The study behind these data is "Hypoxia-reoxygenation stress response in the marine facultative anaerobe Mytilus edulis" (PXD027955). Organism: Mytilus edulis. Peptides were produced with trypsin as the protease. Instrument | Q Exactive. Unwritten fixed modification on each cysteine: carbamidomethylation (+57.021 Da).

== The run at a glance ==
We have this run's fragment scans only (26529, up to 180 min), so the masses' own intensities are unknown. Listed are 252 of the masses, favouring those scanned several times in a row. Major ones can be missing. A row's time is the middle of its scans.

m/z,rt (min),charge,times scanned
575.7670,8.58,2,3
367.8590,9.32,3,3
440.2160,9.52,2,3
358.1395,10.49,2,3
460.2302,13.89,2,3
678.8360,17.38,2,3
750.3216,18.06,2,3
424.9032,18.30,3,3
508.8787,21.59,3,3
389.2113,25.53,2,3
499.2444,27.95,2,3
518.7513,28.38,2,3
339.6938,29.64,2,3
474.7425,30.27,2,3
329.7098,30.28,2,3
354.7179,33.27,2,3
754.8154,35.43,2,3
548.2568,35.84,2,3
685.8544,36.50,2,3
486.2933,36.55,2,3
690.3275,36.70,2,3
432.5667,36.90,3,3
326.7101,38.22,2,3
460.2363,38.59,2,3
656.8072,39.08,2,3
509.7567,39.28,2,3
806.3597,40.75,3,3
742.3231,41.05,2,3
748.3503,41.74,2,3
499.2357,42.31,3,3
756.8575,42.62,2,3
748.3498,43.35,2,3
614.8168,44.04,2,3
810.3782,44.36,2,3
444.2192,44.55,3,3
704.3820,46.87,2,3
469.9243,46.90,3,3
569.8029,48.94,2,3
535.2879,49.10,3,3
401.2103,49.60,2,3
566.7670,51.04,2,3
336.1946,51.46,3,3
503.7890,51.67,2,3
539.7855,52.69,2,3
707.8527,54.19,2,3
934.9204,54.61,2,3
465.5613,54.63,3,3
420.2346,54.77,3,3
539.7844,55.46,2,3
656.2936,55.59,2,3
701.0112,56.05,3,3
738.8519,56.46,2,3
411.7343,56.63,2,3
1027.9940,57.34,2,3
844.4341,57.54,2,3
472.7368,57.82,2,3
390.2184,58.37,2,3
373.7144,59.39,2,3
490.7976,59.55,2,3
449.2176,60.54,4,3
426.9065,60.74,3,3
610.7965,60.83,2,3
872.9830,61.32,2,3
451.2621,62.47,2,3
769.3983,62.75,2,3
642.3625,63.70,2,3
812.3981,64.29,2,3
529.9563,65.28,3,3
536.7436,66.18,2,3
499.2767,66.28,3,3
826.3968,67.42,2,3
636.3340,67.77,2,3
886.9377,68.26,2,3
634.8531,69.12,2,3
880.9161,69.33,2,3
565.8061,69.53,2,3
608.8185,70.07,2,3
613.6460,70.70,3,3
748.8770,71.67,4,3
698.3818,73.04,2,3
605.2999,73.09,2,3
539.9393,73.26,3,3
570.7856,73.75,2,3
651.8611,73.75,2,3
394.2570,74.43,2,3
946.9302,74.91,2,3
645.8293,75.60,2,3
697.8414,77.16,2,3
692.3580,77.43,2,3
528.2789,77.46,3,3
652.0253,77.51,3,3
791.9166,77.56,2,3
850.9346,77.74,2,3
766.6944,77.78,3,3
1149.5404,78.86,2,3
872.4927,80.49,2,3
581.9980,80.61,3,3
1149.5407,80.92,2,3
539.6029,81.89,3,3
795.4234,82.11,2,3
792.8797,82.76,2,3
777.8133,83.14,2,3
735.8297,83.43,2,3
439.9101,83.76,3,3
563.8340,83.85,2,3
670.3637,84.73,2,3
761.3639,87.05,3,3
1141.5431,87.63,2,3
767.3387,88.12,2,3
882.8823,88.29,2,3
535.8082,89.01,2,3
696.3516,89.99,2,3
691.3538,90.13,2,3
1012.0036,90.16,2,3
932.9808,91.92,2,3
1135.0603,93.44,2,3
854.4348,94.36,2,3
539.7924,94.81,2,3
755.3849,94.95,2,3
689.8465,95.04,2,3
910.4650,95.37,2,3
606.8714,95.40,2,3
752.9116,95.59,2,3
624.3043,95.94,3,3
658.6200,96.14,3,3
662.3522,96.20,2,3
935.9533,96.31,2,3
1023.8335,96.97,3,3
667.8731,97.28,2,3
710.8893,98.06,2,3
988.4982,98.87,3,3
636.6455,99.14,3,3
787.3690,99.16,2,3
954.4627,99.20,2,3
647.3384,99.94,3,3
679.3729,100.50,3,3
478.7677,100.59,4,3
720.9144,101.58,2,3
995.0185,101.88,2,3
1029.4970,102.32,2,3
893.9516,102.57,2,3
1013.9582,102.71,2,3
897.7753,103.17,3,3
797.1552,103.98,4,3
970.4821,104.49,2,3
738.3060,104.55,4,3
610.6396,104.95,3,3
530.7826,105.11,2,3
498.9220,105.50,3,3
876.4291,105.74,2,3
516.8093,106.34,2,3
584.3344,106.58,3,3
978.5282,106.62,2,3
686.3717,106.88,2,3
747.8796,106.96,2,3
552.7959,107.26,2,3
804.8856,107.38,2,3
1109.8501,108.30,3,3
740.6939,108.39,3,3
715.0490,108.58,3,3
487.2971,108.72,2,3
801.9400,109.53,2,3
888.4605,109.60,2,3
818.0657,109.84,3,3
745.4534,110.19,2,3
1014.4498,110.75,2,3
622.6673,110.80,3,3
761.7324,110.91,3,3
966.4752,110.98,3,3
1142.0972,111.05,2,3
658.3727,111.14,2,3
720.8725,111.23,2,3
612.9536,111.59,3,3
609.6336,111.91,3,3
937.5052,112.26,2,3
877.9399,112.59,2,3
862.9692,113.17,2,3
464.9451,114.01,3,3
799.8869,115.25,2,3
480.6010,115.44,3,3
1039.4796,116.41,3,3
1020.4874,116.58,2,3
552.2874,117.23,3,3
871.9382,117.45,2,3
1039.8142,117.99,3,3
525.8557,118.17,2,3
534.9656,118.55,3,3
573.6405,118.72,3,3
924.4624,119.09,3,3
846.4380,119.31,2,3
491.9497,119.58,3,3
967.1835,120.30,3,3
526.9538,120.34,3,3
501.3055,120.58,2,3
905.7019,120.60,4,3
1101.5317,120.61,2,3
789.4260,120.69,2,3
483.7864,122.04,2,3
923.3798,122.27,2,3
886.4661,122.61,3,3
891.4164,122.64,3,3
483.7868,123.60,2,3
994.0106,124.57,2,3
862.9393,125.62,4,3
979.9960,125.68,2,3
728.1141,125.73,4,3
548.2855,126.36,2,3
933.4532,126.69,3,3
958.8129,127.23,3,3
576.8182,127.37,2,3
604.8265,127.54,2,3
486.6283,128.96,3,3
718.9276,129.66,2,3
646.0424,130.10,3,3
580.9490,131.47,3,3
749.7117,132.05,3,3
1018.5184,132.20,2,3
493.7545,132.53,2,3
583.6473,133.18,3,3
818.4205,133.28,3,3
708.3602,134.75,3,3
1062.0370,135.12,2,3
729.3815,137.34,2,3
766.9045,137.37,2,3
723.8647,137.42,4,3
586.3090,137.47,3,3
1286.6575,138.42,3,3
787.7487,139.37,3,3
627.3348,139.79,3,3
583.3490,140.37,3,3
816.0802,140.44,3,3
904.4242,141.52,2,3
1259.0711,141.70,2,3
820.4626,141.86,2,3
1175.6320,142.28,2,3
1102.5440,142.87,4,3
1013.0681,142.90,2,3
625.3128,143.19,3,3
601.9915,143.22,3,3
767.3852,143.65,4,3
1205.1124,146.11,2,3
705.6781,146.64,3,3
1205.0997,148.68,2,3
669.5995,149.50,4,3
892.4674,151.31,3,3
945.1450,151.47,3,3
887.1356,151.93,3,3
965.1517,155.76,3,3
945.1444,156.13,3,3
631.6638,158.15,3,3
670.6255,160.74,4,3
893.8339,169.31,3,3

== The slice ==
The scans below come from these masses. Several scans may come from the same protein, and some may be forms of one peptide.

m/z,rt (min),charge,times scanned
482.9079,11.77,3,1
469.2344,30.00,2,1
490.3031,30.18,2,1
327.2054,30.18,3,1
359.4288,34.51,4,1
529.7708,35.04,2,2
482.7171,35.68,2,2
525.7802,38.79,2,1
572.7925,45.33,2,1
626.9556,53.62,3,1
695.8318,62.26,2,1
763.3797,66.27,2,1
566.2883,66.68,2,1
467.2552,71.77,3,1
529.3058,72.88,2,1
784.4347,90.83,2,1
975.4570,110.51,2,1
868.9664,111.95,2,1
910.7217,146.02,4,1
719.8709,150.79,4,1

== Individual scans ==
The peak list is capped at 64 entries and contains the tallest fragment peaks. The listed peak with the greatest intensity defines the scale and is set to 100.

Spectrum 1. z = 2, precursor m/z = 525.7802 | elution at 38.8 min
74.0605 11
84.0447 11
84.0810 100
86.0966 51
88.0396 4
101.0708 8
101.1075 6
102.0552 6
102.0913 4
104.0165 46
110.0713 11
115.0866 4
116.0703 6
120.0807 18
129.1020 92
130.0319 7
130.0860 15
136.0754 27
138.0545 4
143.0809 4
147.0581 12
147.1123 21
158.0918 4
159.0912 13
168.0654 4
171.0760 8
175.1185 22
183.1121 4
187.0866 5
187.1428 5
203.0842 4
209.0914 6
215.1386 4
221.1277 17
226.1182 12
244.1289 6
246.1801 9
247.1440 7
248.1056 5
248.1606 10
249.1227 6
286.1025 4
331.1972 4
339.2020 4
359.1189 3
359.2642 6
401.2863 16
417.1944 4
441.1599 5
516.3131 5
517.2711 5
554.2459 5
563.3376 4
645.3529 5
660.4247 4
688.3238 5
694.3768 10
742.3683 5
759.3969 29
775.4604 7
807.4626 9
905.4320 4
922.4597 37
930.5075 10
What each peak is: 84.0810 [Imm-K-17]; 86.0966 [Imm-L/I]; 922.4597 [y7]; 759.3969 [y6]; 136.0754 [Imm-Y]; 175.1185 [y1]; 401.2863 [y3]; 84.0447 [Imm-E-18]; 102.0552 [Imm-E]; 101.1075 [a1]; 742.3683 [y6-17]; 517.2711 [p-17^2+]; 516.3131 [y4]; 645.3529 [y5]; 158.0918 [y1-17]; 905.4320 [y7-17]; 88.0396 [Imm-D]; 359.1189 [internal NED]
Peptide matches:
  KYNEDLLR	confident
Protein: Acylglycerol kinase, mitochondrial (MEDL_42072, A0A8S3TDP1)

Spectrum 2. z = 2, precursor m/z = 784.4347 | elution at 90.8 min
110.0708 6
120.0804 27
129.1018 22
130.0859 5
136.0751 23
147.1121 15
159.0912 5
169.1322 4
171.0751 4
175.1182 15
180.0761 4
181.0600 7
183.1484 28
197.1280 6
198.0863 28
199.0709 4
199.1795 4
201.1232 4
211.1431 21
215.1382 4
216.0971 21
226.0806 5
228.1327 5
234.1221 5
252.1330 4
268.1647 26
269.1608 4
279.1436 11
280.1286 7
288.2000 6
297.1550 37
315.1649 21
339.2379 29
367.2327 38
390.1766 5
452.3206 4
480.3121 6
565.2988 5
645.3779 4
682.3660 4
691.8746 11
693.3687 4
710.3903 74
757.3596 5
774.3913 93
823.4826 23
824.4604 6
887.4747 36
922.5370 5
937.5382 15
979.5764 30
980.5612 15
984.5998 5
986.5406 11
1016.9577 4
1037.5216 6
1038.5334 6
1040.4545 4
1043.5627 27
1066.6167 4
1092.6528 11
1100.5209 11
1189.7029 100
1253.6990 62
What each peak is: 1189.7029 [y12-64]; 774.3913 [y7]; 710.3903 [y7-64]; 1253.6990 [y12]; 367.2327 [internal VPLG]; 297.1550 [b3-18]; 887.4747 [y8]; 198.0863 [b2-18]; 1043.5627 [y10]; 268.1647 [internal PLG]; 216.0971 [b2]; 315.1649 [b3]; 175.1182 [y1]; 986.5406 [y9]; 1092.6528 [y11-64]; 565.2988 [b6-17]; 757.3596 [y7-17]; 922.5370 [y9-64]; 199.0709 [b2-17]
Peptide matches:
  QSVPLGVIPLGAM(ox)NR	confident
Protein: Acylglycerol kinase, mitochondrial (MEDL_42072, A0A8S3TDP1)

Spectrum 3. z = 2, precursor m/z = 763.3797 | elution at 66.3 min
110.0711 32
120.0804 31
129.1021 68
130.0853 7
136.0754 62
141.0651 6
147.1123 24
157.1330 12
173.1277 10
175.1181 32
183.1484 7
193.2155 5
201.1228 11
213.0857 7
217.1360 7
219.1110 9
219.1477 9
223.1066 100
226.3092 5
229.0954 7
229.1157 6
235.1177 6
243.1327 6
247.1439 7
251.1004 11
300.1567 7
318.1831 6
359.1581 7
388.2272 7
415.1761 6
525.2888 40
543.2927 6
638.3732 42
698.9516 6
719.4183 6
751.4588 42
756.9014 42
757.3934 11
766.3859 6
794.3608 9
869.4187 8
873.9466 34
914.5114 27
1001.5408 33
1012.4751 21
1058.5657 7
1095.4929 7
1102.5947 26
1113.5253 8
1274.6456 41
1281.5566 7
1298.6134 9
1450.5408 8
What each peak is: 223.1066 [a2]; 136.0754 [Imm-Y]; 751.4588 [y6]; 638.3732 [y5]; 1274.6456 [y11]; 525.2888 [y4]; 1001.5408 [y8]; 110.0711 [Imm-H]; 175.1181 [y1]; 914.5114 [y7]; 1102.5947 [y9]; 251.1004 [b2]; 388.2272 [y3]; 543.2927 [y9-17^2+]
Peptide matches:
  SYGDTSYIIHNVR at M+1	confident
Protein: WSC domain-containing protein (MEDL_47265, A0A8S3TLT4)

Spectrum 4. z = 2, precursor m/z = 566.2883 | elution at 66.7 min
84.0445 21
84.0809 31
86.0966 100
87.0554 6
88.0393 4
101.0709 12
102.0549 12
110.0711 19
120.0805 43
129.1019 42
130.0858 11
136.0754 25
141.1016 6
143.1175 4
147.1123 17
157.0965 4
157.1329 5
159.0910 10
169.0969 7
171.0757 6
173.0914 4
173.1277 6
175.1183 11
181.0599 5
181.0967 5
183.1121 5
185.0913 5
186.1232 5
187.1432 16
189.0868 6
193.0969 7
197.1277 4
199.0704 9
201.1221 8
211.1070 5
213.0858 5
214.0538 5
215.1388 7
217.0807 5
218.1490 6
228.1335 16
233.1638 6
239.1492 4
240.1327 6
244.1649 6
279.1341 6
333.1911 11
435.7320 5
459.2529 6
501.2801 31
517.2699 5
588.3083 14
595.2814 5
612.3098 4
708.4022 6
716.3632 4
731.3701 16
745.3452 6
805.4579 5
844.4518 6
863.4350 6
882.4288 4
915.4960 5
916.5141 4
What each peak is: 86.0966 [Imm-L/I]; 129.1019 [y1-18]; 84.0809 [Imm-K-17]; 501.2801 [y4]; 84.0445 [Imm-E-18]; 147.1123 [y1]; 731.3701 [y6]; 102.0549 [a1]; 130.0858 [y1-17]; 333.1911 [y2]; 159.0910 [Imm-W]; 199.0704 [b2-18]; 844.4518 [y7]; 189.0868 [a2]; 217.0807 [b2]; 915.4960 [y8]; 612.3098 [y5-18]
Peptide matches:
  ESALTEPAWK	confident
Protein: Actin-modulator (MEDL_13894, A0A8S3R204)

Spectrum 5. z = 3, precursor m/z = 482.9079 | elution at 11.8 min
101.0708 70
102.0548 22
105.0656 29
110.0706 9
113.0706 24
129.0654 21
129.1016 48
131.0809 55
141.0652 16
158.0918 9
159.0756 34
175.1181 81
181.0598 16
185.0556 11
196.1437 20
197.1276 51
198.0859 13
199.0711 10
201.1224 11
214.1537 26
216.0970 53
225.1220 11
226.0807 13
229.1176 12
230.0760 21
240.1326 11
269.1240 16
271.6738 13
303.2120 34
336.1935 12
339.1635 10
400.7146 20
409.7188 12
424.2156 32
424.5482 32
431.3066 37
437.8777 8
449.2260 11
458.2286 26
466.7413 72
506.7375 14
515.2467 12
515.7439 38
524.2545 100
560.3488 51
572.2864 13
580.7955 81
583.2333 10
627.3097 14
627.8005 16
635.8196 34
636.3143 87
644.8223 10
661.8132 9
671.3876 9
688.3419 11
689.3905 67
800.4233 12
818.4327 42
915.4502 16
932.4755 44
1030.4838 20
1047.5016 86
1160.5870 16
What each peak is: 524.2545 [y8^2+]; 636.3143 [y10-17^2+]; 1047.5016 [y8]; 580.7955 [y9^2+]; 175.1181 [y1]; 466.7413 [y7^2+]; 101.0708 [Imm-Q]; 689.3905 [y5]; 131.0809 [a2]; 216.0970 [internal SQ]; 560.3488 [y4]; 932.4755 [y7]; 818.4327 [y6]; 515.7439 [y8-17^2+]; 431.3066 [y3]; 159.0756 [b2]; 303.2120 [y2]; 635.8196 [y10-18^2+]; 458.2286 [y7-17^2+]; 102.0548 [Imm-E]; 230.0760 [internal DN]; 1030.4838 [y8-17]; 400.7146 [y6-18^2+]; 627.8005 [b11-18^2+]; 269.1240 [b3-18]; 915.4502 [y7-17]; 141.0652 [b2-18]; 1160.5870 [y9]; 271.6738 [y4-18^2+]; 198.0859 [internal SQ-18]; 572.2864 [y9-17^2+]; 409.7188 [y6^2+]; 515.2467 [b5]; 336.1935 [y5-18^2+]; 229.1176 [internal ID]; 800.4233 [y6-18]; 201.1224 [internal ID-28]; 688.3419 [y11^2+]; 644.8223 [y10^2+]; 158.0918 [y1-17]
Peptide matches:
  ASQIDNEEEKKR	fairly confident
Protein: DBNL (MEDL_67704, A0A8S3VMV7)

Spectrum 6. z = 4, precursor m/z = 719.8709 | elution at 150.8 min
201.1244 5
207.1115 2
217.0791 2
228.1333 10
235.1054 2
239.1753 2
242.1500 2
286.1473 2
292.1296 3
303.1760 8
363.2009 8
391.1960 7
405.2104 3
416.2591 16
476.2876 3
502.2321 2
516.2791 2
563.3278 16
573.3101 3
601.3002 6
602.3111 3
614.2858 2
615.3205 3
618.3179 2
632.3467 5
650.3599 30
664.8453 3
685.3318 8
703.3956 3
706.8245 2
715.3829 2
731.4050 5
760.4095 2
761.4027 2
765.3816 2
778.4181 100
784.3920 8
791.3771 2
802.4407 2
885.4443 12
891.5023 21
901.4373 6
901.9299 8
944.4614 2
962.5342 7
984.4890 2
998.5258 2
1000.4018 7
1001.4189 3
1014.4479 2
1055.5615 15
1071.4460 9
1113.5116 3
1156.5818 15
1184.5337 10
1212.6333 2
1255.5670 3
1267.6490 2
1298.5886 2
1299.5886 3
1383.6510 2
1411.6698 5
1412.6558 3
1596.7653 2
What each peak is: 778.4181 [y8]; 650.3599 [y6]; 891.5023 [y9]; 416.2591 [y4]; 563.3278 [y5]; 228.1333 [b3]; 303.1760 [y3]; 363.2009 [a4]; 962.5342 [y10]; 391.1960 [b4]; 601.3002 [b6-17]; 632.3467 [y6-18]; 731.4050 [b7]; 405.2104 [internal AGYL]; 292.1296 [internal AGY]; 207.1115 [internal SF-28]; 217.0791 [internal TD]; 760.4095 [y8-18]; 242.1500 [internal GLA]; 286.1473 [y3-17]; 984.4890 [b20-18^2+]; 1267.6490 [b13]; 802.4407 [b8]; 618.3179 [b6]; 235.1054 [internal SF]
Peptide matches:
  VAGYLNLAADAAHNFTDGLAIGASFLAGR	confident
Protein: SLC39A7 (MEDL_18803, A0A8S3R576)

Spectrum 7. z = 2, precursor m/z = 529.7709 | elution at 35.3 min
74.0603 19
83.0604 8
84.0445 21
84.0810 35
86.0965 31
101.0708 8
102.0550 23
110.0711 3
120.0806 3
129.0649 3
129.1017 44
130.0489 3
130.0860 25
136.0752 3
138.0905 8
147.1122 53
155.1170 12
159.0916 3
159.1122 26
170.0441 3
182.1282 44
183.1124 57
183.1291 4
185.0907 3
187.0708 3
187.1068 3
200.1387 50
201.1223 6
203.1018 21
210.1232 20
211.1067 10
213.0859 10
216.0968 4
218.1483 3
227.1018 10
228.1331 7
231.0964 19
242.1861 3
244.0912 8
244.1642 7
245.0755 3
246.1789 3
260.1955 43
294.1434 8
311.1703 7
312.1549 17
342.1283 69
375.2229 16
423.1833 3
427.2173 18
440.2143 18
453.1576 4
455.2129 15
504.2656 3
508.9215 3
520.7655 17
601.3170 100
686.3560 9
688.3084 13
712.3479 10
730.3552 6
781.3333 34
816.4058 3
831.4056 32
What each peak is: 601.3170 [y5]; 342.1283 [internal PED]; 183.1124 [internal VT-18]; 147.1122 [y1]; 200.1387 [a2]; 129.1017 [y1-18]; 260.1955 [y2]; 84.0810 [Imm-K-17]; 781.3333 [b7-18]; 831.4056 [y7]; 86.0965 [Imm-L/I]; 130.0860 [y1-17]; 102.0550 [Imm-E]; 84.0445 [Imm-E-18]; 203.1018 [internal TE-28]; 210.1232 [b2-18]; 74.0603 [Imm-T]; 231.0964 [internal TE]; 427.2173 [internal VTEP]; 440.2143 [b4-18]; 520.7655 [p-18^2+]; 312.1549 [b3-17]; 375.2229 [y3]; 455.2129 [internal PEDI]; 211.1067 [b2-17]; 712.3479 [y6-18]; 227.1018 [internal EP]; 213.0859 [internal TE-18]; 101.0708 [a1]; 228.1331 [b2]; 311.1703 [b3-18]; 730.3552 [y6]; 201.1223 [internal VT]; 504.2656 [y4]; 242.1861 [y2-18]; 245.0755 [internal ED]
Peptide matches:
  QVTEPEDIK	confident
Protein: SLC39A7 (MEDL_18803, A0A8S3R576)

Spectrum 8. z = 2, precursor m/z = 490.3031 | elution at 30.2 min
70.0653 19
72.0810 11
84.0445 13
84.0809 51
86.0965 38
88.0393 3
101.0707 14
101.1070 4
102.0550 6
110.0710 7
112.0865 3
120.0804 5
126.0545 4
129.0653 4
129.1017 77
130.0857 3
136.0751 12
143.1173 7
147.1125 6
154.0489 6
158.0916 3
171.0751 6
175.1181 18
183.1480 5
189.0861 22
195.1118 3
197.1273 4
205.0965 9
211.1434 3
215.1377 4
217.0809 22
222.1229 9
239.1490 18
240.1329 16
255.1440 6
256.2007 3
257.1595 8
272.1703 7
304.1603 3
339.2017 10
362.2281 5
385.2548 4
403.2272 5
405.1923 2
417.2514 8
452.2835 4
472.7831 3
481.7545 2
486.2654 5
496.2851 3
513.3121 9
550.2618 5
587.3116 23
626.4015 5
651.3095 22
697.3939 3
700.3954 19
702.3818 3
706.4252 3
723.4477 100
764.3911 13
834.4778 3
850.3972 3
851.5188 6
What each peak is: 723.4477 [y6]; 84.0809 [Imm-K-17]; 86.0965 [Imm-L/I]; 70.0653 [Imm-P]; 175.1181 [y1]; 239.1490 [b2-18]; 240.1329 [b2-17]; 101.0707 [Imm-Q]; 84.0445 [Imm-Q-17]; 339.2017 [internal QPI]; 513.3121 [y4]; 257.1595 [b2]; 272.1703 [y2]; 255.1440 [y2-17]; 362.2281 [y6^2+]; 626.4015 [y5]; 101.1070 [a1]; 385.2548 [y3]; 452.2835 [internal PIQL]; 834.4778 [y7-17]; 706.4252 [y6-17]; 496.2851 [y4-17]; 158.0916 [y1-17]; 112.0865 [Imm-R-17]
Peptide matches:
  KQPIQLPR	fairly confident
Protein: DBNL (MEDL_67704, A0A8S3VMV7)

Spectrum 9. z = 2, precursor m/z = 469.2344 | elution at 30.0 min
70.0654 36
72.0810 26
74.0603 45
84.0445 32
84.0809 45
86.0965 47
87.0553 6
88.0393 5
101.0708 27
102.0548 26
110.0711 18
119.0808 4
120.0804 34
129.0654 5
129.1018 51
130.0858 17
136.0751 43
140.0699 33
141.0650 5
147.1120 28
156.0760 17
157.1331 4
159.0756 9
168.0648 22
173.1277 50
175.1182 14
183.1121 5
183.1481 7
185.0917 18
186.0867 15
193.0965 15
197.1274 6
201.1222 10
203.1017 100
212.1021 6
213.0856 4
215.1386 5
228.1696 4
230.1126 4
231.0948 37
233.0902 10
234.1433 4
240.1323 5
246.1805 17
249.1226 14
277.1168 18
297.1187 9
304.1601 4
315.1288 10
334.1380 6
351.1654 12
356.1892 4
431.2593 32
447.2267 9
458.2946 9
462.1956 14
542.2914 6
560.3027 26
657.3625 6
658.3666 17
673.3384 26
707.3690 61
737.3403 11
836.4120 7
What each peak is: 203.1017 [a2]; 707.3690 [y6]; 129.1018 [y1-18]; 84.0809 [Imm-K-17]; 74.0603 [a1]; 231.0948 [b2]; 120.0804 [Imm-F]; 431.2593 [y4]; 84.0445 [Imm-E-18]; 147.1120 [y1]; 101.0708 [Imm-Q]; 102.0548 [Imm-E]; 72.0810 [Imm-V]; 560.3027 [y5]; 246.1805 [y2]; 130.0858 [y1-17]; 462.1956 [internal FEGQ]; 315.1288 [internal EGQ]; 297.1187 [internal EGQ-18]; 836.4120 [y7]; 542.2914 [y5-18]; 334.1380 [internal FEG]; 213.0856 [b2-18]; 228.1696 [y2-18]
Peptide matches:
  TEFEGQVK	confident
Protein: Acylglycerol kinase, mitochondrial (MEDL_42072, A0A8S3TDP1)

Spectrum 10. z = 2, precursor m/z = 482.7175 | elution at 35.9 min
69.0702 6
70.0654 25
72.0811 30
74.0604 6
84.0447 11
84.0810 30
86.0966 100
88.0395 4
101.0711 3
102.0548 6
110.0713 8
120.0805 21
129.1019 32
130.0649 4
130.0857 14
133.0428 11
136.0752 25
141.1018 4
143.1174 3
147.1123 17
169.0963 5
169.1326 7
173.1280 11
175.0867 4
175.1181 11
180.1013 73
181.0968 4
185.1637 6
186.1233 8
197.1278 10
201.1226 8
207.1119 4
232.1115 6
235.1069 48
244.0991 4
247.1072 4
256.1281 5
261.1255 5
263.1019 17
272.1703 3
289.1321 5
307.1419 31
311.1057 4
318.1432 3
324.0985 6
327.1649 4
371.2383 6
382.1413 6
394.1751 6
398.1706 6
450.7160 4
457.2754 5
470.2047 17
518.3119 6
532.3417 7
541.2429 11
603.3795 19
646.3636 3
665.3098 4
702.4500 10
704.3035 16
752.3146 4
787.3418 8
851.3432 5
What each peak is: 86.0966 [Imm-L/I]; 129.1019 [y1-18]; 307.1419 [y2]; 84.0810 [Imm-K-17]; 136.0752 [Imm-Y]; 470.2047 [y3]; 147.1123 [y1]; 704.3035 [y5]; 130.0857 [y1-17]; 541.2429 [y4]; 133.0428 [Imm-C(cam)]; 197.1278 [b2-64]; 787.3418 [y6-64]; 382.1413 [internal M(ox)YA]; 398.1706 [internal YAY]; 289.1321 [y2-18]; 851.3432 [y6]; 261.1255 [b2]; 450.7160 [p-64^2+]
Peptide matches:
  IM(ox)YAYCK	confident
Protein: DBNL (MEDL_67704, A0A8S3VMV7)

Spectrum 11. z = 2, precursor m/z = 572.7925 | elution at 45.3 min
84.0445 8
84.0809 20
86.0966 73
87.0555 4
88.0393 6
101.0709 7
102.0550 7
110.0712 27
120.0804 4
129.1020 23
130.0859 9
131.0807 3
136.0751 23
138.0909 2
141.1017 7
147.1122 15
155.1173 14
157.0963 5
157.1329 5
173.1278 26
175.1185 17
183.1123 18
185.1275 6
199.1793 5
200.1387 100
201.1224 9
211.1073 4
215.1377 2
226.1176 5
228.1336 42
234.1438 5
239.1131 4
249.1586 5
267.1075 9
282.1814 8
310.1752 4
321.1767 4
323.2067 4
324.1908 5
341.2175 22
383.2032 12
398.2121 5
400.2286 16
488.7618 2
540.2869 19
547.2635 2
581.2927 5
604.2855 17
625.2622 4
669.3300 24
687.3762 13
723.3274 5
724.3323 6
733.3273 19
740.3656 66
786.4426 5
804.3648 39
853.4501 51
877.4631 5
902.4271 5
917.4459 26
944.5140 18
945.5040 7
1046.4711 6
What each peak is: 200.1387 [a2]; 86.0966 [Imm-L/I]; 740.3656 [y7-64]; 853.4501 [y8-64]; 228.1336 [b2]; 804.3648 [y7]; 917.4459 [y8]; 669.3300 [y6-64]; 341.2175 [b3]; 540.2869 [y5-64]; 733.3273 [y6]; 175.1185 [y1]; 604.2855 [y5]; 400.2286 [y3]; 383.2032 [y3-17]; 84.0445 [Imm-E-18]; 102.0550 [Imm-E]; 101.0709 [Imm-Q]; 185.1275 [internal LA]; 157.1329 [internal LA-28]; 324.1908 [b3-17]; 226.1176 [internal PQ]; 581.2927 [b6-17]; 323.2067 [b3-18]; 211.1073 [b2-17]; 87.0555 [a1]; 547.2635 [y4]
Peptide matches:
  NLLAEGM(ox)PQR	confident
Protein: DBNL (MEDL_67704, A0A8S3VMV7)

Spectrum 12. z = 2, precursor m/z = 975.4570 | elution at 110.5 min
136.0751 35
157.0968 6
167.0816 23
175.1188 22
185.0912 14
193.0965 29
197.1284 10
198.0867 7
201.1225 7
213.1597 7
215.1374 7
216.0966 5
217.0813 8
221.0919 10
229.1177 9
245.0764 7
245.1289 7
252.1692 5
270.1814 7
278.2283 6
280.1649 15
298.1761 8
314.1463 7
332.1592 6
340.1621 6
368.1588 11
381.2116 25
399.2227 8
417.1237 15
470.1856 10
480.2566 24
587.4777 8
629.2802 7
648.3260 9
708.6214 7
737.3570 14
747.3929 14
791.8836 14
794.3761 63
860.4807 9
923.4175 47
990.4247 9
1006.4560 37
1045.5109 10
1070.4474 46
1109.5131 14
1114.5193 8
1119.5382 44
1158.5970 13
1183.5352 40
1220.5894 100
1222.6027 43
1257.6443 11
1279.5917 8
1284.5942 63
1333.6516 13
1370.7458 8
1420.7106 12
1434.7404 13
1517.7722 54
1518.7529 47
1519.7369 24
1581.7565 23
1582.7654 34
What each peak is: 1220.5894 [y12-64]; 794.3761 [y8]; 1284.5942 [y12]; 923.4175 [y9]; 1070.4474 [y10]; 1119.5382 [y11-64]; 1183.5352 [y11]; 1006.4560 [y10-64]; 136.0751 [Imm-Y]; 1582.7654 [y15 iso1]; 193.0965 [a2]; 480.2566 [y4]; 1581.7565 [y15]; 175.1188 [y1]; 280.1649 [internal PSI-18]; 737.3570 [y7]; 1420.7106 [y14-64]; 368.1588 [b3]; 221.0919 [b2]; 298.1761 [internal PSI]; 399.2227 [internal PSIT]; 332.1592 [internal FPS]; 340.1621 [a3]
Peptide matches:
  GYFPSITLM(ox)EGGAETGFR at M+1	confident
Protein: Actin-modulator (MEDL_13894, A0A8S3R204)

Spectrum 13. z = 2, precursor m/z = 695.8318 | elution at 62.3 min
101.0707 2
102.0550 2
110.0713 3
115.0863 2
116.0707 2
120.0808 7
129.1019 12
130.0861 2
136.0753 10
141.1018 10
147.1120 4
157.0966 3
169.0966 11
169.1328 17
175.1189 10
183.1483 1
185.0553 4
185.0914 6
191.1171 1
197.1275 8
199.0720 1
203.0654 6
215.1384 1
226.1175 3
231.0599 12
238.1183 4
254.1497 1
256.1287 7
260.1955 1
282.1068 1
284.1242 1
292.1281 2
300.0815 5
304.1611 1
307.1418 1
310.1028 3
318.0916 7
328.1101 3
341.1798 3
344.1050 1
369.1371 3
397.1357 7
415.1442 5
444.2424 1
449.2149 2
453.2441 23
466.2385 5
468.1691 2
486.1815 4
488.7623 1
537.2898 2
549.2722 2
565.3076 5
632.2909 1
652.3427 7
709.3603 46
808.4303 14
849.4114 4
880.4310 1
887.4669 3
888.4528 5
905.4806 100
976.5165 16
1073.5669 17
What each peak is: 905.4806 [y8]; 709.3603 [y6]; 453.2441 [y8^2+]; 169.1328 [internal PV-28]; 1073.5669 [y10]; 976.5165 [y9]; 808.4303 [y7]; 129.1019 [internal VG-28]; 231.0599 [b2]; 169.0966 [internal PA]; 175.1189 [y1]; 136.0753 [Imm-Y]; 141.1018 [internal PA-28]; 197.1275 [internal PV]; 318.0916 [b3]; 652.3427 [y5]; 256.1287 [internal SPA]; 397.1357 [b4-18]; 203.0654 [a2]; 185.0914 [internal SP]; 415.1442 [b4]; 466.2385 [y3]; 888.4528 [y8-17]; 300.0815 [b3-18]; 565.3076 [y4]; 238.1183 [internal SPA-18]; 486.1815 [b5]; 157.0966 [internal VG]; 341.1798 [internal PVGS]; 887.4669 [y8-18]; 101.0707 [Imm-Q]; 537.2898 [y10^2+]; 292.1281 [internal YQ]; 449.2149 [y3-17]; 468.1691 [b5-18]; 488.7623 [y9^2+]; 254.1497 [internal PVG]; 444.2424 [y8-18^2+]
Peptide matches:
  DDSPAPVGSVYQR	confident
Protein: DBNL (MEDL_67704, A0A8S3VMV7)

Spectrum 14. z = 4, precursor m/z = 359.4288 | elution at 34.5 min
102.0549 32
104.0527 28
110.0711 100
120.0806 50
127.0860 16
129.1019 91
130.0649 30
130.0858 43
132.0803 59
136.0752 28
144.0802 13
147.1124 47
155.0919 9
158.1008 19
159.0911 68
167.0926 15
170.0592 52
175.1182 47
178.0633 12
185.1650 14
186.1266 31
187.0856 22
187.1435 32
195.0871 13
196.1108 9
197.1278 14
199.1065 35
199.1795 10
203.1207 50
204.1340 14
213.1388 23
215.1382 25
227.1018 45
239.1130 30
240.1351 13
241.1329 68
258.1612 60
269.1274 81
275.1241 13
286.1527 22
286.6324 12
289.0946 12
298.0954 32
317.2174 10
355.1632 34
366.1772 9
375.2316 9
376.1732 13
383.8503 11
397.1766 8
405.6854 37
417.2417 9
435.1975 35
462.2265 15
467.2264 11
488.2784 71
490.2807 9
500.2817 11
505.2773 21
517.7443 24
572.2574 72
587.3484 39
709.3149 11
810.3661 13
What each peak is: 110.0711 [Imm-H]; 129.1019 [y1-18]; 572.2574 [y4]; 159.0911 [Imm-W]; 258.1612 [a2]; 147.1124 [y1]; 130.0858 [y1-17]; 405.6854 [y6^2+]; 435.1975 [y3]; 355.1632 [y5^2+]; 102.0549 [Imm-E]; 517.7443 [y8-18^2+]; 286.1527 [b2]; 462.2265 [y7^2+]; 810.3661 [y6]; 376.1732 [internal THH]; 286.6324 [y4^2+]; 383.8503 [y9^3+]; 709.3149 [y5]; 397.1766 [y6-17^2+]
Peptide matches:
  WVPEITHHCQK	confident
Protein: CDC42 (MEDL_28410, A0A8S3S230)

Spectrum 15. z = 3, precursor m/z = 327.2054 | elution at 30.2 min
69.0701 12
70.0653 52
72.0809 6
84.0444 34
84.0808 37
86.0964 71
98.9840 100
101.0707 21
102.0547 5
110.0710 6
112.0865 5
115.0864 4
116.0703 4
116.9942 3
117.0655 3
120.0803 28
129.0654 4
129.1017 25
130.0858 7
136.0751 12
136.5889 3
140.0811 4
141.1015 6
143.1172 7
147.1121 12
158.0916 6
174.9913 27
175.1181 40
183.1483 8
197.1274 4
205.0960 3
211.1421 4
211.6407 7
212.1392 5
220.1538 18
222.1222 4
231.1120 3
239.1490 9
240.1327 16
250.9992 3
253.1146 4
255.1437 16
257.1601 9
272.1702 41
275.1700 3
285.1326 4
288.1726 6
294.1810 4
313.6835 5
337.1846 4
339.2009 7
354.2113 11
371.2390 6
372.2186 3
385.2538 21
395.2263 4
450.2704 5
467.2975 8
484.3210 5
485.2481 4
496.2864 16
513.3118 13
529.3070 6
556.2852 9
Same neutral mass as scan 8, at another charge and at about the same time. Shared peaks include that scan's b2, y1, y2, y3 and y4.
What each peak is: 86.0964 [Imm-L/I]; 70.0653 [Imm-P]; 272.1702 [y2]; 175.1181 [y1]; 84.0808 [Imm-K-17]; 84.0444 [Imm-Q-17]; 120.0803 [b2-18^2+]; 385.2538 [y3]; 101.0707 [Imm-Q]; 255.1437 [y2-17]; 496.2864 [y4-17]; 240.1327 [b2-17]; 513.3118 [y4]; 354.2113 [b3]; 239.1490 [b2-18]; 257.1601 [b2]; 467.2975 [b4]; 183.1483 [internal PI-28]; 339.2009 [internal QPI]; 158.0916 [y1-17]; 450.2704 [b4-17]; 112.0865 [Imm-R-17]; 337.1846 [b3-17]; 211.1421 [internal PI]; 136.5889 [y2^2+]
Peptide matches:
  KQPIQLPR	confident
Protein: DBNL (MEDL_67704, A0A8S3VMV7)

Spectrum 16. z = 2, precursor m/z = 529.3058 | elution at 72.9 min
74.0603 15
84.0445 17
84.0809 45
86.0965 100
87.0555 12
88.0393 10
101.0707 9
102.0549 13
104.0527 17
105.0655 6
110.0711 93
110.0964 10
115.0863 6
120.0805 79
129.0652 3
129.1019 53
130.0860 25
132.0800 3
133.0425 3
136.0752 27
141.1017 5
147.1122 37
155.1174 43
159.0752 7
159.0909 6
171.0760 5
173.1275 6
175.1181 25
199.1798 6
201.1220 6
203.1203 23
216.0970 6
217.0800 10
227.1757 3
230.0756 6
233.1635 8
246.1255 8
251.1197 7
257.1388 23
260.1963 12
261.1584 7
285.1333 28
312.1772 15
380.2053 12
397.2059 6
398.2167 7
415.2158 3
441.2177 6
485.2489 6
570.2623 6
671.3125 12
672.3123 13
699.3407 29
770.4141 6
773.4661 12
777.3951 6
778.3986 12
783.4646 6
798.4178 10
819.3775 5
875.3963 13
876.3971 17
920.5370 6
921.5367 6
What each peak is: 86.0965 [Imm-L/I]; 110.0711 [Imm-H]; 120.0805 [Imm-F]; 129.1019 [y1-18]; 84.0809 [Imm-K-17]; 147.1122 [y1]; 699.3407 [b6]; 285.1333 [b2]; 130.0860 [y1-17]; 257.1388 [a2]; 380.2053 [b3-18]; 260.1963 [y2]; 773.4661 [y7]; 88.0393 [Imm-D]; 798.4178 [b7]; 233.1635 [internal FL-28]; 261.1584 [internal FL]; 398.2167 [b3]; 921.5367 [y8 iso1]; 485.2489 [b4]; 920.5370 [y8]; 173.1275 [internal LS-28]; 201.1220 [internal LS]; 770.4141 [a7]; 415.2158 [internal LSVD]
Peptide matches:
  HFLSVDVIK	confident
Protein: Beta-hexosaminidase (MEDL_60357, A0A8S3UT24)

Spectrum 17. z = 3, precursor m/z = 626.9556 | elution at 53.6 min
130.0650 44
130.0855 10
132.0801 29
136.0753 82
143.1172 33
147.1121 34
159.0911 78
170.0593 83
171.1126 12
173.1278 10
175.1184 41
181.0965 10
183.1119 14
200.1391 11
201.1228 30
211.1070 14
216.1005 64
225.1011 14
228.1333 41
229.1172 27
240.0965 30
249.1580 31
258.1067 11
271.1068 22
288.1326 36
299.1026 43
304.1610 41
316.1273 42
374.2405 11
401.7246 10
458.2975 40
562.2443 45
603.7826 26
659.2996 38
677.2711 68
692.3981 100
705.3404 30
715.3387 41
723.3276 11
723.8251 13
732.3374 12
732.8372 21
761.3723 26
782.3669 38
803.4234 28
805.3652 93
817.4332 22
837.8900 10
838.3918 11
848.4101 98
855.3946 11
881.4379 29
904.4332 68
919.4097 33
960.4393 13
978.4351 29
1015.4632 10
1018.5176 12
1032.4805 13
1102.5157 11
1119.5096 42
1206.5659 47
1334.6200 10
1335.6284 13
What each peak is: 805.3652 [y6]; 159.0911 [Imm-W]; 677.2711 [y5]; 904.4332 [y7]; 1206.5659 [y10]; 562.2443 [y4]; 316.1273 [b2]; 1119.5096 [y9]; 304.1610 [y2]; 175.1184 [y1]; 659.2996 [y11-17^2+]; 288.1326 [a2]; 603.7826 [y10^2+]; 732.8372 [y12^2+ iso1]; 723.8251 [y12-17^2+]; 1032.4805 [y8]; 1335.6284 [y11 iso1]; 732.3374 [y12^2+]; 723.3276 [b12^2+]; 1334.6200 [y11]; 1015.4632 [y8-17]
Peptide matches:
  WEVEQSSQVKDEEER at M+1	confident
Protein: DBNL (MEDL_67704, A0A8S3VMV7)

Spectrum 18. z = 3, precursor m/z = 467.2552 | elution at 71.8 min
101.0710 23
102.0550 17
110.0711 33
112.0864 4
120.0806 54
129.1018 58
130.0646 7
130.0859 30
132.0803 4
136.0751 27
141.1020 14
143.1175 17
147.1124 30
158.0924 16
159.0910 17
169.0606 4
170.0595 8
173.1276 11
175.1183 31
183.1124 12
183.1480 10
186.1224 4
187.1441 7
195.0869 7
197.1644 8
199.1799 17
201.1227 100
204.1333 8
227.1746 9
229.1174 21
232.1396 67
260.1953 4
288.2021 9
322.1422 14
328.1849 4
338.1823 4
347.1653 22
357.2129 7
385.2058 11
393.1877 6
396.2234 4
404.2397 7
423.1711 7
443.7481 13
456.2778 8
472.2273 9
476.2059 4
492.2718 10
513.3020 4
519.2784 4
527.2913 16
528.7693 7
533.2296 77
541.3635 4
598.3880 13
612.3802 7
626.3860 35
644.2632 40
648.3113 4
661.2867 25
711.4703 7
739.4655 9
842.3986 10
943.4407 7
What each peak is: none made
Peptide matches: unidentified

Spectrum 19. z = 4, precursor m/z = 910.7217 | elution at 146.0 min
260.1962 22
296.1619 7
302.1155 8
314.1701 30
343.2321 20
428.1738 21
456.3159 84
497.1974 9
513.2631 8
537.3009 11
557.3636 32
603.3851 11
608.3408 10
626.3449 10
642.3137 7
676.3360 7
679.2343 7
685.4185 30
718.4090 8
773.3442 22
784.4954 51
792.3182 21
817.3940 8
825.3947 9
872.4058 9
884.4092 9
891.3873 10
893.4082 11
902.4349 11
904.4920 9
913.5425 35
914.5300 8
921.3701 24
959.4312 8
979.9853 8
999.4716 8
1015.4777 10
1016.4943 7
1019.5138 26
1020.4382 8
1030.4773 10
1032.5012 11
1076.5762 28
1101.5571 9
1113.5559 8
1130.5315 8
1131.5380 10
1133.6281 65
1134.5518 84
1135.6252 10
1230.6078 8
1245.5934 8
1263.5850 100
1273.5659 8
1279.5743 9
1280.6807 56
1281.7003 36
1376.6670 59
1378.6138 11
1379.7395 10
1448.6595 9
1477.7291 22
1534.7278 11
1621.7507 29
What each peak is: 456.3159 [y4]; 1133.6281 [y10]; 1280.6807 [y11]; 784.4954 [y7]; 913.5425 [y8]; 557.3636 [y5]; 314.1701 [b3]; 685.4185 [y6]; 260.1962 [y2]; 1477.7291 [b26^2+]; 1032.5012 [b9]; 537.3009 [b5-18]; 1379.7395 [y12]; 608.3408 [b6-18]; 1015.4777 [b9-17]; 626.3449 [b6]; 1130.5315 [b20^2+]; 1113.5559 [b10-18]; 296.1619 [b3-18]
Peptide matches:
  EALLQAYNEVVSDKNNVDWAVFGYEVQTPVLK at M+1	leaning
Protein: DBNL (MEDL_67704, A0A8S3VMV7), if the peptide is right

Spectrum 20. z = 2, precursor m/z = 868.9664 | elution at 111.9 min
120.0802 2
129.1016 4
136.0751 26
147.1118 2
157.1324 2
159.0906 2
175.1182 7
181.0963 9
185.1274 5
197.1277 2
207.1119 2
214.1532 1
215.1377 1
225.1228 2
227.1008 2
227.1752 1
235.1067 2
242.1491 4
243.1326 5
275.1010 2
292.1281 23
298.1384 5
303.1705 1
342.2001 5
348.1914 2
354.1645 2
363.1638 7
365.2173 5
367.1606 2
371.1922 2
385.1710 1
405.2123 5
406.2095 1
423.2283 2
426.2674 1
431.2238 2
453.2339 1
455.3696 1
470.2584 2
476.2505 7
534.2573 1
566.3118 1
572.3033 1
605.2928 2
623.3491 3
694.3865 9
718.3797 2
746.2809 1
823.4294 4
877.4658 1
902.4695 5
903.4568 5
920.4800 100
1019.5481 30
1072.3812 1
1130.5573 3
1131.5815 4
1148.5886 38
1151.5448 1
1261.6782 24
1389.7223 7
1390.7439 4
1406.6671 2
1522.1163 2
What each peak is: 920.4800 [y8]; 1148.5886 [y10]; 1019.5481 [y9]; 136.0751 [Imm-Y]; 1261.6782 [y11]; 292.1281 [internal YQ]; 694.3865 [y6]; 476.2505 [b4]; 175.1182 [y1]; 1389.7223 [y12]; 363.1638 [internal AYQ]; 903.4568 [y8-17]; 405.2123 [internal YQL]; 902.4695 [y8-18]; 243.1326 [internal LE]; 342.2001 [internal LEV]; 185.1274 [b2]; 298.1384 [internal PEA]; 242.1491 [internal QL]; 823.4294 [y7]; 623.3491 [y5]; 235.1067 [internal AY]; 348.1914 [b3]; 371.1922 [internal QLE]; 227.1008 [internal PE]; 197.1277 [internal VP]; 207.1119 [internal AY-28]; 718.3797 [b6]; 120.0802 [Imm-F]; 157.1324 [a2]; 470.2584 [internal QLEV]; 225.1228 [internal LE-18]; 423.2283 [y3]; 214.1532 [internal QL-28]; 572.3033 [b5-17]; 406.2095 [y3-17]; 534.2573 [internal YQLE]; 215.1377 [internal IT]; 385.1710 [internal PEAS]
Peptide matches:
  LAYQLEVPEASITFR	confident
Protein: TOM40 (MEDL_61883, A0A8S3UX57)

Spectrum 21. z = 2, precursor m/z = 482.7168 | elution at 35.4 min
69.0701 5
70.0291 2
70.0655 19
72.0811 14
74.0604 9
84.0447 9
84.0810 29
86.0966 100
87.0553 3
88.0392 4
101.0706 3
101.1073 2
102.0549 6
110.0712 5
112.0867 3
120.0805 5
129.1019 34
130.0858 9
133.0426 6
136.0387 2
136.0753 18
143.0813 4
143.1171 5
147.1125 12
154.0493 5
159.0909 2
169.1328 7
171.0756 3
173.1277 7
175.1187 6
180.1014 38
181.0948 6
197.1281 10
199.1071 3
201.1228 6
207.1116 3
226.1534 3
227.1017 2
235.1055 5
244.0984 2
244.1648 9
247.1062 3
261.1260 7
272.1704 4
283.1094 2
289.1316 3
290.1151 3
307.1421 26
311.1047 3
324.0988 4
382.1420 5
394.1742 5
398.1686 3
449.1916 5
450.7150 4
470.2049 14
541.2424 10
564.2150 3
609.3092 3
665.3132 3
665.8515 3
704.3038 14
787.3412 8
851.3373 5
The same precursor as scan 10. The peaks in common include scan 10's b2, y1, y2, y3, y4, y5 and y6.
What each peak is: 86.0966 [Imm-L/I]; 129.1019 [y1-18]; 84.0810 [Imm-K-17]; 307.1421 [y2]; 136.0753 [Imm-Y]; 470.2049 [y3]; 704.3038 [y5]; 147.1125 [y1]; 197.1281 [b2-64]; 541.2424 [y4]; 130.0858 [y1-17]; 787.3412 [y6-64]; 261.1260 [b2]; 133.0426 [Imm-C(cam)]; 851.3373 [y6]; 382.1420 [internal M(ox)YA]; 450.7150 [p-64^2+]; 289.1316 [y2-18]; 398.1686 [internal YAY]; 290.1151 [y2-17]; 101.1073 [Imm-K]
Peptide matches:
  IM(ox)YAYCK	confident
Protein: DBNL (MEDL_67704, A0A8S3VMV7)

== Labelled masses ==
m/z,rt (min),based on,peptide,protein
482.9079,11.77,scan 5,ASQIDNEEEKKR,DBNL (A0A8S3VMV7)
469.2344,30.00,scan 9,TEFEGQVK,"Acylglycerol kinase, mitochondrial (A0A8S3TDP1)"
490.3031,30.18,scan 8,KQPIQLPR,DBNL (A0A8S3VMV7)
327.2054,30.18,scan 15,KQPIQLPR,DBNL (A0A8S3VMV7)
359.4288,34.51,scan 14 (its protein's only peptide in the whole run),WVPEITHHCQK,CDC42 (A0A8S3S230) (rests on one peptide)
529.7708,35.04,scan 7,QVTEPEDIK,SLC39A7 (A0A8S3R576)
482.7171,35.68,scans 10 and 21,IM(ox)YAYCK,DBNL (A0A8S3VMV7)
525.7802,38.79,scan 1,KYNEDLLR,"Acylglycerol kinase, mitochondrial (A0A8S3TDP1)"
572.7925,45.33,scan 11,NLLAEGM(ox)PQR,DBNL (A0A8S3VMV7)
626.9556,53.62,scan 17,WEVEQSSQVKDEEER at M+1,DBNL (A0A8S3VMV7)
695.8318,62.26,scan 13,DDSPAPVGSVYQR,DBNL (A0A8S3VMV7)
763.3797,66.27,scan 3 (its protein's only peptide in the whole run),SYGDTSYIIHNVR at M+1,WSC domain-containing protein (A0A8S3TLT4) (rests on one peptide)
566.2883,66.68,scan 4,ESALTEPAWK,Actin-modulator (A0A8S3R204)
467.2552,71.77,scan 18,unassigned,-
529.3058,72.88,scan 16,HFLSVDVIK,Beta-hexosaminidase (A0A8S3UT24)
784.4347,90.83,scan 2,QSVPLGVIPLGAM(ox)NR,"Acylglycerol kinase, mitochondrial (A0A8S3TDP1)"
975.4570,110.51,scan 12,GYFPSITLM(ox)EGGAETGFR at M+1,Actin-modulator (A0A8S3R204)
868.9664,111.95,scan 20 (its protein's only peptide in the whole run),LAYQLEVPEASITFR,TOM40 (A0A8S3UX57) (rests on one peptide)
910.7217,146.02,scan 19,EALLQAYNEVVSDKNNVDWAVFGYEVQTPVLK at M+1 (uncertain),"DBNL (A0A8S3VMV7), if the peptide is right"
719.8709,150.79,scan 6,VAGYLNLAADAAHNFTDGLAIGASFLAGR,SLC39A7 (A0A8S3R576)

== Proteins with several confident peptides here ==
- Scans 1, 2 and 9: 3 peptides of Acylglycerol kinase, mitochondrial (MEDL_42072, A0A8S3TDP1). These scans cover residues 35-42, 103-110 and 150-164 of its 432 residues.
- Scans 4 and 12: 2 peptides of Actin-modulator (MEDL_13894, A0A8S3R204). These scans cover residues 31-40 and 140-157 of its 368 residues.
- Scans 5, 8, 10, 11, 13, 15, 17 and 21: 6 peptides of DBNL (MEDL_67704, A0A8S3VMV7). These scans cover residues 62-68, 184-196, 255-281, 349-356 and 423-432 of its 548 residues. Scan 19 may belong here too.
- Scans 6 and 7: 2 peptides of SLC39A7 (MEDL_18803, A0A8S3R576). These scans cover residues 274-311 of its 428 residues.